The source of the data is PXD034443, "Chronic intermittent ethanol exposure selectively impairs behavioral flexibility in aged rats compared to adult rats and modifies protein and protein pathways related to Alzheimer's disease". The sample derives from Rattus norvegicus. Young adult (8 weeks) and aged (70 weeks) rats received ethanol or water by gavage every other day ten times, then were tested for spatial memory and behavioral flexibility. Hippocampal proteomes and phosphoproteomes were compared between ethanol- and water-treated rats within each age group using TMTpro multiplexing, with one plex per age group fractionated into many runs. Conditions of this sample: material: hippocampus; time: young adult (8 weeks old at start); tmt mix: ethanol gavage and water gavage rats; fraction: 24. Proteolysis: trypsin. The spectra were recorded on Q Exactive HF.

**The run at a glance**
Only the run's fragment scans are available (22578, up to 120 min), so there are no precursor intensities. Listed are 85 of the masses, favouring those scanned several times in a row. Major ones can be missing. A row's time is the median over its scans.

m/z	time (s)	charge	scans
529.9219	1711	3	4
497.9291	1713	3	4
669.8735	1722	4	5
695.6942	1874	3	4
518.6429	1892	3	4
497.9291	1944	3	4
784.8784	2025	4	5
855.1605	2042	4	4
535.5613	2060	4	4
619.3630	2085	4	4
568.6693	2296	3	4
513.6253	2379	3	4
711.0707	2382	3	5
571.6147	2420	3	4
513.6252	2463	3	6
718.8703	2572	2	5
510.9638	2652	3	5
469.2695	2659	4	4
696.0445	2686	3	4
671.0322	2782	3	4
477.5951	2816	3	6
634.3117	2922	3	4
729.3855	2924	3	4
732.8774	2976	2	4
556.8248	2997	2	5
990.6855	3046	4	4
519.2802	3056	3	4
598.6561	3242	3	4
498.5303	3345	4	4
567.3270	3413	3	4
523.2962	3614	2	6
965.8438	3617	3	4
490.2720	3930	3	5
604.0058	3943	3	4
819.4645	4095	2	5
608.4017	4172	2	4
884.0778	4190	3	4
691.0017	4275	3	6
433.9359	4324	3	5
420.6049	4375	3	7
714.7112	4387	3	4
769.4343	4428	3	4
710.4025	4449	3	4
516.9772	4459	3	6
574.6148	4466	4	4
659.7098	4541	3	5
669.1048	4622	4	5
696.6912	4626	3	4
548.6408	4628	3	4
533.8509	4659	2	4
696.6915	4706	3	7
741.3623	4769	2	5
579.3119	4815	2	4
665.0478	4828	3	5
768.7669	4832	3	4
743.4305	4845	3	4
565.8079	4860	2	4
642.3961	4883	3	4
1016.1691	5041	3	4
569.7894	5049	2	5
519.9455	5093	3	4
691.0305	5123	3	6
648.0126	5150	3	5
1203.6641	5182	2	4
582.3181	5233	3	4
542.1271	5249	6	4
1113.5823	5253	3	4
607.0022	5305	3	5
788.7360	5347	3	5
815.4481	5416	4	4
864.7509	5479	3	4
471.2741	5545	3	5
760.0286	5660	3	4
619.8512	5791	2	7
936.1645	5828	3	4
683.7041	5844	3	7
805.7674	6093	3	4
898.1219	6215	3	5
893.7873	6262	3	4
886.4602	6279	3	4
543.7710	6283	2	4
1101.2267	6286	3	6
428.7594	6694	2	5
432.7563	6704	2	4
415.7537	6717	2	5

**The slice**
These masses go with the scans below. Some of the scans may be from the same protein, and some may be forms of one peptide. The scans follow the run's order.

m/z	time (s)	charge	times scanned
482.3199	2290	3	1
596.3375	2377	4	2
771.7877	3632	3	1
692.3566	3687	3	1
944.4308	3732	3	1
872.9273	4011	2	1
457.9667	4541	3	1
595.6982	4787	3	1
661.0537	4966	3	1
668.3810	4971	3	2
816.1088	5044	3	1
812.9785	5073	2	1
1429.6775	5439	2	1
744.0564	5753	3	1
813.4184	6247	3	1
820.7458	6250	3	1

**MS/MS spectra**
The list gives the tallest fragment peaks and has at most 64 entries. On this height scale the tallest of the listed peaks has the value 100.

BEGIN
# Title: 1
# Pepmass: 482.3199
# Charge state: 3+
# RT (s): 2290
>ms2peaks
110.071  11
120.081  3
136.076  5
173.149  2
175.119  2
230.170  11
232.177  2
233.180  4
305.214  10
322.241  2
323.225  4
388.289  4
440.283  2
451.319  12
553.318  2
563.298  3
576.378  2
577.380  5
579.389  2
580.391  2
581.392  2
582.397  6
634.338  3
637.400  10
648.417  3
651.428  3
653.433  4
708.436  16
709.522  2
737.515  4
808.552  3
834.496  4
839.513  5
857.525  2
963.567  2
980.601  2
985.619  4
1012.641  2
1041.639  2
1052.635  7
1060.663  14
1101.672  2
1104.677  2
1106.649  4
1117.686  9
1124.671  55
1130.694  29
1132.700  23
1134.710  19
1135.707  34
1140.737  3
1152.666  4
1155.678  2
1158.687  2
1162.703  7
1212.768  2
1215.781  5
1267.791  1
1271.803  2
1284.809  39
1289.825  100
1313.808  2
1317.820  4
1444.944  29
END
Assigned peaks: no ion series assigned
Peptide call: no reliable match

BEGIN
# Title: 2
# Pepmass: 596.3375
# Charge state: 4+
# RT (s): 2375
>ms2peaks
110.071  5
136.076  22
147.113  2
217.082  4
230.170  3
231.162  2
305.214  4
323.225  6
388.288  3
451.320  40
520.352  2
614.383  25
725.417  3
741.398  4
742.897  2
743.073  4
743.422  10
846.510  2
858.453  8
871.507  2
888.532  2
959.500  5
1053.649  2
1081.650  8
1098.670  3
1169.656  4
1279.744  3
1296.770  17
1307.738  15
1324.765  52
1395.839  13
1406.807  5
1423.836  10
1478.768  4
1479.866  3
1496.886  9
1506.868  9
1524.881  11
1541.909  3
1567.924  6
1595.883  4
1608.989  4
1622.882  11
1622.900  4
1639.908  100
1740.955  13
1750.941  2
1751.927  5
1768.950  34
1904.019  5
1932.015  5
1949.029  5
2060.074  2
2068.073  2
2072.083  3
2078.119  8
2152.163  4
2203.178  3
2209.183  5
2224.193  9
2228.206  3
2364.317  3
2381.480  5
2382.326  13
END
Assigned peaks: 1639.908 b12, 1324.765 b9, 451.320 y1, 1768.950 b13, 614.383 y2, 136.076 immonium Y, 1296.770 a9, 1307.738 b9-17, 2382.326 p, 1740.955 a13, 1395.839 a10, 1622.882 b12-17, 1524.881 b11, 743.422 y3, 1423.836 b10, 1506.868 b11-18, 1496.886 a11, 858.453 y4, 1081.650 b7-17, 959.500 y5, 1751.927 b13-17, 1904.019 y14-18, 1406.807 b10-17, 1932.015 b14, 217.082 int(TD), 305.214 whole tag, 725.417 y3-18, 1098.670 b7, 1750.941 b13-18, 888.532 b5, 871.507 b5-17, 520.352 a2, 231.162 b1(2+)
Peptide call: (tmtpro)-RSPSRPLPEVTDEYK(tmtpro) - secure, 99%
Protein: Lupus La protein homolog (Ssb, P38656)

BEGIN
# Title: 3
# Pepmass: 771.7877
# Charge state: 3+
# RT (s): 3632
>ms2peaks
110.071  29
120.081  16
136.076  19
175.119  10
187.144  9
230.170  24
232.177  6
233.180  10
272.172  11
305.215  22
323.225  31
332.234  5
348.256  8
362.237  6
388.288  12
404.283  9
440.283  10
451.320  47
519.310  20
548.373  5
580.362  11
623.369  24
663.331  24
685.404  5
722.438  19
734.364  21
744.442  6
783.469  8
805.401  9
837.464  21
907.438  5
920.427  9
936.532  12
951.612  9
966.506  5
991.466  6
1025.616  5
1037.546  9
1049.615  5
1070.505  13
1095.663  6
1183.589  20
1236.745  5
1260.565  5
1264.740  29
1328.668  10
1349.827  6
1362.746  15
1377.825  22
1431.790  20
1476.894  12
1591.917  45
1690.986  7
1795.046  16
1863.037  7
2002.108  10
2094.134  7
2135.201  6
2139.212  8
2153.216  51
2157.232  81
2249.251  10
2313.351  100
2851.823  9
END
Assigned peaks: 2313.351 p, 451.320 y1, 1591.917 b9, 1264.740 b6, 623.369 y3, 305.215 whole tag, 1377.825 b7, 837.464 y5, 519.310 b2, 722.438 y4, 1795.046 y11, 1362.746 y10, 1476.894 b8, 936.532 y6, 951.612 b3, 404.283 b1, 1690.986 b10, 1863.037 b12, 1349.827 a7, 1236.745 a6, 1049.615 y7
Peptide call: (tmtpro)-VDK(tmtpro)PSEIVDVGDK(tmtpro) - secure, 99%
Protein: Zinc finger CCHC domain-containing protein 17 (Zcchc17, A6ISP0)

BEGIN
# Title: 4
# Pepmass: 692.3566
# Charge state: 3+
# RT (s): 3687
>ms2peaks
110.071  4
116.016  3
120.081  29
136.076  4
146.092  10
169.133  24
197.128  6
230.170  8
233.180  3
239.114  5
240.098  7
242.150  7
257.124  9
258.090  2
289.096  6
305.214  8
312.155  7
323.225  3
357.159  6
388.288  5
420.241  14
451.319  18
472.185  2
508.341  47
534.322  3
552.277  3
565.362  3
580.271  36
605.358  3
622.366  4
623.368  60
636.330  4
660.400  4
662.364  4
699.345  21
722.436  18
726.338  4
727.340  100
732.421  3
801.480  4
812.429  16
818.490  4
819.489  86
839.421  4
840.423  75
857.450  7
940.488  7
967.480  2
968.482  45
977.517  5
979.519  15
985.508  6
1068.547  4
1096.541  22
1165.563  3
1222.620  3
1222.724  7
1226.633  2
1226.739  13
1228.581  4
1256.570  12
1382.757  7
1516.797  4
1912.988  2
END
Assigned peaks: 727.340 b3, 819.489 y5, 840.423 b4, 623.368 y3, 508.341 y2, 968.482 b5, 580.271 b2, 120.081 immonium F, 169.133 int(PV-28), 1096.541 b6, 699.345 a3, 451.319 y1, 722.436 y4, 812.429 a4, 979.519 y6, 420.241 b1, 1256.570 b7, 257.124 int(QQ), 305.214 whole tag, 940.488 a5, 312.155 int(PVD), 242.150 int(LQ), 197.128 int(PV), 357.159 int(C(cam)PV), 289.096 int(QC(cam)), 1228.581 a7, 801.480 y5-18, 1068.547 a6, 552.277 a2, 605.358 y3-18, 472.185 int(C(cam)PVD), 258.090 int(C(cam)P)
Peptide call: (tmtpro)-DC(cam)FLQQC(cam)PVDGK(tmtpro) - secure, 99%
Protein: Adhesion G protein-coupled receptor B1 (Adgrb1, C0HL12)

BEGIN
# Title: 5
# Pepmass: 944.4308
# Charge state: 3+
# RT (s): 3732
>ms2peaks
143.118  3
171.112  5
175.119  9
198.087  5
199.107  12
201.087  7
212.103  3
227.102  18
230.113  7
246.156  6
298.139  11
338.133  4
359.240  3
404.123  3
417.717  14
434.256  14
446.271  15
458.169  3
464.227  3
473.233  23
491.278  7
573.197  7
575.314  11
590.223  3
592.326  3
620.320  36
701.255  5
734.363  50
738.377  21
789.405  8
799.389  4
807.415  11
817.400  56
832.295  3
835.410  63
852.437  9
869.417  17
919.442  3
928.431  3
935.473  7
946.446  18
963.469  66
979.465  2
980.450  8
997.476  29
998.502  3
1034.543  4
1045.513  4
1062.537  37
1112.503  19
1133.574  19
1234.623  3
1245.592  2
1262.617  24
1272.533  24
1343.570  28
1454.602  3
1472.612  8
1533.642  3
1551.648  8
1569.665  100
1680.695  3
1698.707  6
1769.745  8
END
Assigned peaks: 1569.665 y13, 963.469 b6, 835.410 b5, 817.400 b5-18, 734.363 b4, 1062.537 b7, 620.320 b3, 997.476 y8, 1343.570 y11, 1262.617 b9, 1272.533 y10, 738.377 y6, 1112.503 y9, 1133.574 b8, 227.102 int(EP), 946.446 b6-17, 869.417 y7, 446.271 y4, 434.256 b1, 199.107 int(EP-28), 298.139 int(AEP), 807.415 a5, 575.314 y5, 175.119 y1, 1472.612 y12, 1551.648 y13-18, 1769.745 y15, 980.450 y8-17, 230.113 int(TQ), 935.473 a6, 573.197 int(PEAC(cam)D), 491.278 b2, 201.087 int(AE), 1698.707 y14, 246.156 y2, 171.112 int(VA), 701.255 int(PEAC(cam)DQ), 1045.513 b7-17, 1034.543 a7, 359.240 y3, 212.103 int(TQ-18), 458.169 int(PEAC(cam)), 1234.623 a9, 592.326 a3, 1454.602 y12-18, 143.118 int(VA-28), 404.123 int(C(cam)DQ), 1680.695 y14-18, 1245.592 b9-17, 979.465 y8-18
Peptide call: (tmtpro)-EGENTQVAEPEAC(cam)DQMYESLAR - secure, 99%
Protein: Ubiquinol-cytochrome-c reductase complex assembly factor 2 (Uqcc2, B5DFN3)

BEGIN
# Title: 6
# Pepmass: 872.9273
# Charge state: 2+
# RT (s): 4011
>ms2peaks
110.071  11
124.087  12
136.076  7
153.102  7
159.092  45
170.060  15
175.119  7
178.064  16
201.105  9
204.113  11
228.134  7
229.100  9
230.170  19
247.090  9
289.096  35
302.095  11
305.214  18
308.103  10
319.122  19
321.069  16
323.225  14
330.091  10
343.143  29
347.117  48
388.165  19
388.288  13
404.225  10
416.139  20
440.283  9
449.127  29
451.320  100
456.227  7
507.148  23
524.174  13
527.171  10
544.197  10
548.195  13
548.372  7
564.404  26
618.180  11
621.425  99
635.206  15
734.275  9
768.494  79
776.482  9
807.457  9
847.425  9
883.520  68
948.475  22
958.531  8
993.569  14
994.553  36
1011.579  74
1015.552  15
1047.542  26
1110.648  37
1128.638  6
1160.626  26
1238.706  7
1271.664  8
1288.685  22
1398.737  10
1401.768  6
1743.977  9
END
Assigned peaks: 451.320 y1, 621.425 y3, 768.494 y4, 1011.579 y6, 883.520 y5, 347.117 b2, 159.092 immonium W, 1110.648 y7, 994.553 y6-17, 289.096 int(C(cam)Q), 449.127 int(C(cam)C(cam)Q), 564.404 y2, 507.148 b3, 388.165 int(C(cam)QV), 319.122 a2, 305.214 whole tag, 321.069 int(C(cam)C(cam)), 635.206 b4, 993.569 y6-18, 548.195 int(C(cam)C(cam)QV), 618.180 b4-17, 1398.737 y9, 734.275 b5, 228.134 int(QV), 1238.706 y8
Peptide call: WC(cam)C(cam)QVQDFGLK(tmtpro) - secure, 99%
Protein: F-box/LRR-repeat protein 16 (Fbxl16, Q5MJ12)

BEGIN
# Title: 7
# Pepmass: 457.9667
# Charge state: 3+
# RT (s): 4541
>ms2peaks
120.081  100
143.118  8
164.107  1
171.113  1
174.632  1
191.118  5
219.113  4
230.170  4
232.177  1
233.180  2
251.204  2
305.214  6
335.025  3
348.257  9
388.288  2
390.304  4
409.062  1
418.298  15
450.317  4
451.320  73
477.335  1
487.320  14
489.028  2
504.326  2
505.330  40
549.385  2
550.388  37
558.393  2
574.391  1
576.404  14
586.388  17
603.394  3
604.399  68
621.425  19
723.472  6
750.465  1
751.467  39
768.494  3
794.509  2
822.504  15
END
Assigned peaks: 120.081 immonium F, 451.320 y1, 604.399 b3, 505.330 b2, 751.467 b4, 550.388 y2, 621.425 y3, 586.388 b3-18, 822.504 b5, 418.298 b1, 487.320 b2-18, 576.404 a3, 143.118 int(AV-28), 723.472 a4, 305.214 whole tag, 191.118 int(FA-28), 219.113 int(FA), 390.304 a1, 768.494 y4, 794.509 a5, 171.113 int(AV), 477.335 a2
Peptide call: (tmtpro)-ISVFAVK(tmtpro) - secure, 99%
Protein: Dystrobrevin, alpha (Dtna, A0A8I6AQU5)

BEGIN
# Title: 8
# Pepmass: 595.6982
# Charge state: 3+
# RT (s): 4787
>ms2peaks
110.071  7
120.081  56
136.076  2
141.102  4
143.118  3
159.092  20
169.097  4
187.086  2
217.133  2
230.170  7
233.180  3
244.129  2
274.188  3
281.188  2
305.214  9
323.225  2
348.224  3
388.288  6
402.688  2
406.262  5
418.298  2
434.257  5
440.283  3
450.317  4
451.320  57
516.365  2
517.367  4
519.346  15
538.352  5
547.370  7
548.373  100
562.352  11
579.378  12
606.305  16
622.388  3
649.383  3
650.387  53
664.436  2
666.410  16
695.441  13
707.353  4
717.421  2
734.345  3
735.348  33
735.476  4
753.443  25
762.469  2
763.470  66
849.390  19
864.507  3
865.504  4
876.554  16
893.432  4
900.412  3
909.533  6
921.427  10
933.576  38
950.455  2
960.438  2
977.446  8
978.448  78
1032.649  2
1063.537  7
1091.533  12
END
Assigned peaks: 763.470 b4, 451.320 y1, 650.387 b3, 933.576 b6, 753.443 y4, 666.410 y3, 876.554 b5, 519.346 b2, 579.378 y2, 562.352 y2-17, 305.214 whole tag, 909.533 y6, 406.262 b1, 735.476 a4, 622.388 a3, 649.383 y3-17, 244.129 int(GVS), 1032.649 b7
Peptide call: (tmtpro)-TIMLLGVSSQK(tmtpro) - secure, 99%
Protein: RAS guanyl-releasing protein 1 (Rasgrp1, Q9R1K8)
Probably mixed in: (tmtpro)-EGDEWGIFPK(tmtpro)/3 at m/z 595.99, with 548.373 y2, 606.305 b3, 695.441 y3, 735.348 b4, 921.427 b5, 978.448 b6, 1091.533 b7

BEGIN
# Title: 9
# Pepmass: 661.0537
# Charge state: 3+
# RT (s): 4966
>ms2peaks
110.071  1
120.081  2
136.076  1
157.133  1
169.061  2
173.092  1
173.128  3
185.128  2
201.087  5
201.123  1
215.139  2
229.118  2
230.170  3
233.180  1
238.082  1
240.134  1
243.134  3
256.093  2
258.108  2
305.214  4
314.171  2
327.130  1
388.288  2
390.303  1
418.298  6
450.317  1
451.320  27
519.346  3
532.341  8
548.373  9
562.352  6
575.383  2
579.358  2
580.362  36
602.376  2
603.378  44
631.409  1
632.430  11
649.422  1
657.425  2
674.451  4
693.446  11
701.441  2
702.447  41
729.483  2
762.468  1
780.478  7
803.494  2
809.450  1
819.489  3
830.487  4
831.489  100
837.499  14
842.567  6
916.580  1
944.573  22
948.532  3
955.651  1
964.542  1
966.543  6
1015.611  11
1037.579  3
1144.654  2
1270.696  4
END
Assigned peaks: 831.489 b5, 603.378 b3, 702.447 b4, 580.362 y2, 451.320 y1, 944.573 b6, 837.499 y5, 693.446 y3, 1015.611 b7, 532.341 b2, 780.478 y4, 966.543 y6, 418.298 b1, 562.352 y2-18, 201.087 int(AE), 674.451 a4, 305.214 whole tag, 1270.696 b10-18, 1037.579 y7, 948.532 y6-18, 173.128 int(SL-28), 819.489 y5-18, 243.134 int(EL), 803.494 a5, 575.383 a3, 314.171 int(ELA), 185.128 int(LA), 1144.654 b8, 215.139 int(EL-28), 229.118 int(VE), 258.108 int(AEG), 390.303 a1, 157.133 int(LA-28), 173.092 int(AE-28), 201.123 int(SL), 916.580 a6, 762.468 y4-18
Peptide call: (tmtpro)-INAVELAEGSLEK(tmtpro) - secure, 99%
Protein: T-complex 11 like 1 (Tcp11l1, A0A8I5ZPS2)

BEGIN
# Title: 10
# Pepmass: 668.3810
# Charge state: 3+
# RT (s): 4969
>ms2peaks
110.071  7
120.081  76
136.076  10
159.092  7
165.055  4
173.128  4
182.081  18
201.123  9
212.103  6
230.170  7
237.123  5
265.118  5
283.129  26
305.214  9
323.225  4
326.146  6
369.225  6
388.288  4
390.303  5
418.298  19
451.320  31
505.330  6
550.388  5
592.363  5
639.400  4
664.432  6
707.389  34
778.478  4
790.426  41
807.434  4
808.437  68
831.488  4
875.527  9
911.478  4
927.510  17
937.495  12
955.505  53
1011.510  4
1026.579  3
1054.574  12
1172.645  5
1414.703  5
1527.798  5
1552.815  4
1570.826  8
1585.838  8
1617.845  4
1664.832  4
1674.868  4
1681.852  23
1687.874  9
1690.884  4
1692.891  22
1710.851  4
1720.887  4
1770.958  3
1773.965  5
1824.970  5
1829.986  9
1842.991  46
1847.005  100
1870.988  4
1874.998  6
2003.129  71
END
Assigned peaks: no ion series assigned
Peptide call: no peptide assigned

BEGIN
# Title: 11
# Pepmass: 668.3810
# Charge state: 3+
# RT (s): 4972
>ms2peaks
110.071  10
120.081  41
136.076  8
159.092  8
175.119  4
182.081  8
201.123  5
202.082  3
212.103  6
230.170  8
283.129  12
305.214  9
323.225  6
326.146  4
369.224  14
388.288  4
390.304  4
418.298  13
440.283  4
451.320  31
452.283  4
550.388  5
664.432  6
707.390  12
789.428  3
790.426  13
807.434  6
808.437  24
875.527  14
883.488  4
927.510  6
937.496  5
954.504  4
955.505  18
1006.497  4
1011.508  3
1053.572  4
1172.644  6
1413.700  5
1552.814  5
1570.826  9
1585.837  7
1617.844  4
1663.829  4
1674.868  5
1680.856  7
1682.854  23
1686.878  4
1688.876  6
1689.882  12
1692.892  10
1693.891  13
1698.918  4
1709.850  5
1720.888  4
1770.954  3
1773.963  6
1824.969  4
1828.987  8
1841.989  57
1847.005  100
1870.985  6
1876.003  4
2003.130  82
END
Assigned peaks: no ion series assigned
Peptide call: unidentified

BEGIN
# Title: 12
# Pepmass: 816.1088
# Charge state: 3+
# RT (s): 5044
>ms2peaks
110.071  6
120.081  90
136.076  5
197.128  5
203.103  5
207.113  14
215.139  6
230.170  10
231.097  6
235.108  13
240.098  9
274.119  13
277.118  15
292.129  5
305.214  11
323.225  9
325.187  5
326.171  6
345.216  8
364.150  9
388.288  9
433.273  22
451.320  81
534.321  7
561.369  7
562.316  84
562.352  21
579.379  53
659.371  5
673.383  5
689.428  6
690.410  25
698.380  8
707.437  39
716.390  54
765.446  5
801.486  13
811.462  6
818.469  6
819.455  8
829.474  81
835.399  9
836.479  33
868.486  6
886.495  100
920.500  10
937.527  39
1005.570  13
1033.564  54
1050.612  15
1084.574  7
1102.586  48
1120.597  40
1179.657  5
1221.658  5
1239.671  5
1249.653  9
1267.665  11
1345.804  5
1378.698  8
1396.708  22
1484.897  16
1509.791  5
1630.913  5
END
Assigned peaks: 886.495 b6, 120.081 immonium F, 562.316 b2, 829.474 b5, 451.320 y1, 716.390 b4, 1033.564 b7, 579.379 y2, 1102.586 b8-18, 1120.597 b8, 937.527 y5, 707.437 y3, 836.479 y4, 690.410 y3-17, 1396.708 b10, 433.273 b1, 562.352 y2-17, 1050.612 y6, 277.118 int(FE), 207.113 int(FS-28), 1005.570 a7, 274.119 int(GFS-18), 235.108 int(FS), 305.214 whole tag, 1267.665 b9, 920.500 y5-17, 1249.653 b9-18, 364.150 int(SFE), 1378.698 b10-18, 698.380 b4-18, 819.455 y4-17, 534.321 a2, 561.369 y2-18, 818.469 y4-18, 811.462 b5-18, 215.139 int(LT), 868.486 b6-18, 231.097 int(TE), 689.428 y3-18, 292.129 int(GFS), 325.187 int(PGLG), 1179.657 y7, 1509.791 b11, 659.371 b3, 197.128 int(LT-18), 1239.671 a9, 203.103 int(TE-28)
Peptide call: (tmtpro)-QEPGLGFSFELTEQQK(tmtpro) - secure, 99%
Protein: Medium-chain specific acyl-CoA dehydrogenase, mitochondrial (Acadm, P08503)

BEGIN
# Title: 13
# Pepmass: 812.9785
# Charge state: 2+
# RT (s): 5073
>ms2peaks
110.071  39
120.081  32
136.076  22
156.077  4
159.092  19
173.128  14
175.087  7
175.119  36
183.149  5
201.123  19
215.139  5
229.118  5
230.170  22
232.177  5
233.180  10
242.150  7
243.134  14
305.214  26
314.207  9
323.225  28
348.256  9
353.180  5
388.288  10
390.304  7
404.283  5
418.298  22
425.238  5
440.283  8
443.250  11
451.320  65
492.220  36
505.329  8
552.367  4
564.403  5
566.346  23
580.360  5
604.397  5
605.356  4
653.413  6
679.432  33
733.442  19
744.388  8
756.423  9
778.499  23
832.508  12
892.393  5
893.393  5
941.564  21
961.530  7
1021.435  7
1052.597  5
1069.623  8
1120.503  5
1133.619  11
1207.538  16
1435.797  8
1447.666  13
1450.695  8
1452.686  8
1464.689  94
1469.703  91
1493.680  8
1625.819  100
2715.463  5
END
Assigned peaks: 451.320 y1, 679.432 y3, 305.214 whole tag, 778.499 y4, 566.346 y2, 136.076 immonium Y, 941.564 y5, 201.123 b2, 173.128 a2, 443.250 b4, 314.207 b3, 1069.623 y6, 1052.597 y6-17, 425.238 b4-18
Peptide call: TVLELQYVLDK(tmtpro) - secure, 99%
Protein: Caprin-1 (Caprin1, Q5M9G3)

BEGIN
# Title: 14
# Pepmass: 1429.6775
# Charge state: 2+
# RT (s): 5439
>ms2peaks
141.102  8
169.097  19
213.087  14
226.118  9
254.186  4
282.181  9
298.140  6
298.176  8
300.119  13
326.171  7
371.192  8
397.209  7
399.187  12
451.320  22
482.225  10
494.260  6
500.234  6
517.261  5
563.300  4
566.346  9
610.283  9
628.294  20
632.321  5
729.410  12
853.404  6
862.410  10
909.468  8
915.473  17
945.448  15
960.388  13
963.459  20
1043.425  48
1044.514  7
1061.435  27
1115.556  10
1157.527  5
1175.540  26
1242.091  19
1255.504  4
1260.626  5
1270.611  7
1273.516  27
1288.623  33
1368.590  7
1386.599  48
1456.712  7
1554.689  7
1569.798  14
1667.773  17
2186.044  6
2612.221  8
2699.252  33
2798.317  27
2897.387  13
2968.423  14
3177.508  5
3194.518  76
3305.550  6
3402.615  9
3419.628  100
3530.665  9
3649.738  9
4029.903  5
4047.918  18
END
Assigned peaks: no ion series assigned
Peptide call: unassigned

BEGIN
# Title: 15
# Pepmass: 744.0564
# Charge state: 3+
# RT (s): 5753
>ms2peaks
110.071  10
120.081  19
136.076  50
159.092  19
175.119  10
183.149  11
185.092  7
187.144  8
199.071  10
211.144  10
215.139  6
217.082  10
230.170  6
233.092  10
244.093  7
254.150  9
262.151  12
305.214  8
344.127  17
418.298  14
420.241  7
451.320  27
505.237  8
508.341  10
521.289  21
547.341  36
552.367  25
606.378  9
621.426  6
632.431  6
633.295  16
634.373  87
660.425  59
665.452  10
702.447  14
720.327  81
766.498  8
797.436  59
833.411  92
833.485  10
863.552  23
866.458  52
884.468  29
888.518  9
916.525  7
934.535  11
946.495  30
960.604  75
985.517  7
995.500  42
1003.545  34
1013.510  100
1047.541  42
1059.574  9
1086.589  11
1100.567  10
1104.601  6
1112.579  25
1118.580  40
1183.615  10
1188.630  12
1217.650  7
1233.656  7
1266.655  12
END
Assigned peaks: 1013.510 b6, 833.411 y7, 634.373 b3, 720.327 y6, 797.436 b4, 866.458 b5-18, 136.076 immonium Y, 1047.541 y9, 995.500 b6-18, 1118.580 y10, 946.495 y8, 884.468 b5, 1112.579 b7, 521.289 b2, 633.295 y5, 1266.655 b9-18, 262.151 y2, 175.119 y1, 1100.567 y10-18, 217.082 int(SE), 1183.615 b8, 199.071 int(SE-18), 606.378 a3, 505.237 y4, 187.144 int(TI-28), 305.214 whole tag, 420.241 b1, 1217.650 y11, 985.517 a6, 244.093 int(NE), 215.139 int(TI)
Peptide call: (tmtpro)-DTIYSEVATLISQNESR - secure, 99%
Protein: Pericentriolar material 1 (Pcm1, A0A8I5ZUW5)

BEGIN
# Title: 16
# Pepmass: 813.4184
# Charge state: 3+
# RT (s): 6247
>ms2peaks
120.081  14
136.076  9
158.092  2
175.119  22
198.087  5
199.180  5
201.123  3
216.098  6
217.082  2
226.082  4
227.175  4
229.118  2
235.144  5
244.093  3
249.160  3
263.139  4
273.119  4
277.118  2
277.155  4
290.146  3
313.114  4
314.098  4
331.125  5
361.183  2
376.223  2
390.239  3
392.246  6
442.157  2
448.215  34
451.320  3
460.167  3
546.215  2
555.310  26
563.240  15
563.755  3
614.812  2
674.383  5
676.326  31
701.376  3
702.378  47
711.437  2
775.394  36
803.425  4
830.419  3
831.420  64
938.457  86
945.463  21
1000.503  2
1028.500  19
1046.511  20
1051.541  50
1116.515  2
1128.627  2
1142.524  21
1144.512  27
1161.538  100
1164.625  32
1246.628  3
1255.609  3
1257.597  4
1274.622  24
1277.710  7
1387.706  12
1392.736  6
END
Assigned peaks: 1161.538 b7, 938.457 y8, 831.420 b4, 1051.541 y9, 702.378 b3, 775.394 y7, 448.215 y4, 1164.625 y10, 676.326 y6, 1144.512 b7-17, 555.310 b2, 1274.622 b8, 175.119 y1, 945.463 b5, 1046.511 b6, 1028.500 b6-18, 563.240 y5, 120.081 immonium F, 1387.706 b9, 136.076 immonium Y, 1277.710 y11, 392.246 b1, 216.098 y4-17(2+), 1392.736 y12, 674.383 a3, 331.125 int(NTD), 235.144 int(YV-28), 199.180 int(IL-28), 277.155 int(IY), 313.114 int(NTD-18), 227.175 int(IL), 803.425 a4, 1257.597 b8-17, 226.082 int(EN-18), 263.139 int(YV), 273.119 y2-17, 244.093 int(EN), 249.160 int(IY-28), 1246.628 a8, 201.123 int(DI-28), 460.167 int(ENTD), 390.239 int(LIY), 290.146 y2, 376.223 int(IYV), 217.082 int(TD), 361.183 y3, 546.215 y5-17, 158.092 y1-17, 277.118 int(FE), 229.118 int(DI)
Peptide call: (tmtpro)-SYFENTDILIYVIDSADR - secure, 99%
Protein: ADP-ribosylation factor-like protein 3 (Arl3, P37996)

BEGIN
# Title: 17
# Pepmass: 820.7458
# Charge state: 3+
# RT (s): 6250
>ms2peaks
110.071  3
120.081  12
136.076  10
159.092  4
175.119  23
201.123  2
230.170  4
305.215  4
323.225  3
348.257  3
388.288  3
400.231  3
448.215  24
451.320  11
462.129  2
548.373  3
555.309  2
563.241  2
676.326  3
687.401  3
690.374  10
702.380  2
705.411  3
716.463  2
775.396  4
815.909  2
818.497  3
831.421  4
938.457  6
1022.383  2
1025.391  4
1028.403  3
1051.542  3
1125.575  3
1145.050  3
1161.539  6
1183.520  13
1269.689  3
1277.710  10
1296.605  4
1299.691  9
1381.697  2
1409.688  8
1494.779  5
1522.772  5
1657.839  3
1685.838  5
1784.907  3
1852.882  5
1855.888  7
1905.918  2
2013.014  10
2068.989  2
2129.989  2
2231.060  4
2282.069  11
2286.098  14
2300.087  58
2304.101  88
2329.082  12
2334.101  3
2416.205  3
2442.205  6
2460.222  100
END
Compared with scan 16, this peptide measures about 21.98 Da heavier. Shared peaks include scan 16's y1, y4, y5, y6, y7, y8, y9 and y11. Moved by the same mass: that scan's b7 to 1183.520, b8 to 1296.605, b9 to 1409.688.
Assigned peaks: 2460.222 p, 448.215 y4, 175.119 y1, 2286.098 b17, 1183.520 b7, 120.081 immonium F, 1277.710 y11, 136.076 immonium Y, 2013.014 b14, 1409.688 b9, 938.457 y8, 1494.779 a10, 1685.838 b11, 1522.772 b10, 305.215 whole tag, 831.421 b4, 1296.605 b8, 775.396 y7, 1051.542 y9, 676.326 y6, 1784.907 b12, 1657.839 a11, 702.380 b3, 2068.989 y17, 563.241 y5, 1381.697 a9, 1905.918 y16, 555.309 b2
Peptide call: (tmtpro)-SYFENTDILIYVIDSADR and a sodium ion in place of a proton (+21.982 Da), position not fixed by the fragments - probable, 90%
Protein: ADP-ribosylation factor-like protein 3 (Arl3, P37996)

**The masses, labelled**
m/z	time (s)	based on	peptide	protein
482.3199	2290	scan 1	unlabelled	-
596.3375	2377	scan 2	(tmtpro)-RSPSRPLPEVTDEYK(tmtpro)	Ssb
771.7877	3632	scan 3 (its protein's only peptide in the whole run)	(tmtpro)-VDK(tmtpro)PSEIVDVGDK(tmtpro)	Zcchc17 (rests on one peptide)
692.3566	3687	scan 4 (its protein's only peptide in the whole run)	(tmtpro)-DC(cam)FLQQC(cam)PVDGK(tmtpro)	Adgrb1 (rests on one peptide)
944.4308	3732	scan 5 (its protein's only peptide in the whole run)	(tmtpro)-EGENTQVAEPEAC(cam)DQMYESLAR	Uqcc2 (rests on one peptide)
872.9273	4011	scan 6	WC(cam)C(cam)QVQDFGLK(tmtpro)	Fbxl16
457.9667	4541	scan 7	(tmtpro)-ISVFAVK(tmtpro)	Dtna
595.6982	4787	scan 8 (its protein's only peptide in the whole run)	(tmtpro)-TIMLLGVSSQK(tmtpro)	Rasgrp1 (rests on one peptide)
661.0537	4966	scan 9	(tmtpro)-INAVELAEGSLEK(tmtpro)	Tcp11l1
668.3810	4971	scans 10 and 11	unlabelled	-
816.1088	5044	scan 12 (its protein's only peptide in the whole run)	(tmtpro)-QEPGLGFSFELTEQQK(tmtpro)	Acadm (rests on one peptide)
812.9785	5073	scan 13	TVLELQYVLDK(tmtpro)	Caprin1
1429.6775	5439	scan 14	unlabelled	-
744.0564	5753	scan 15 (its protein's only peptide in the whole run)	(tmtpro)-DTIYSEVATLISQNESR	Pcm1 (rests on one peptide)
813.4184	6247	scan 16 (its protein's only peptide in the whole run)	(tmtpro)-SYFENTDILIYVIDSADR	Arl3 (rests on one peptide)
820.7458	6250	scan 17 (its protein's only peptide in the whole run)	(tmtpro)-SYFENTDILIYVIDSADR + a sodium ion in place of a proton (+21.982 Da) (site open)	Arl3 (rests on one peptide)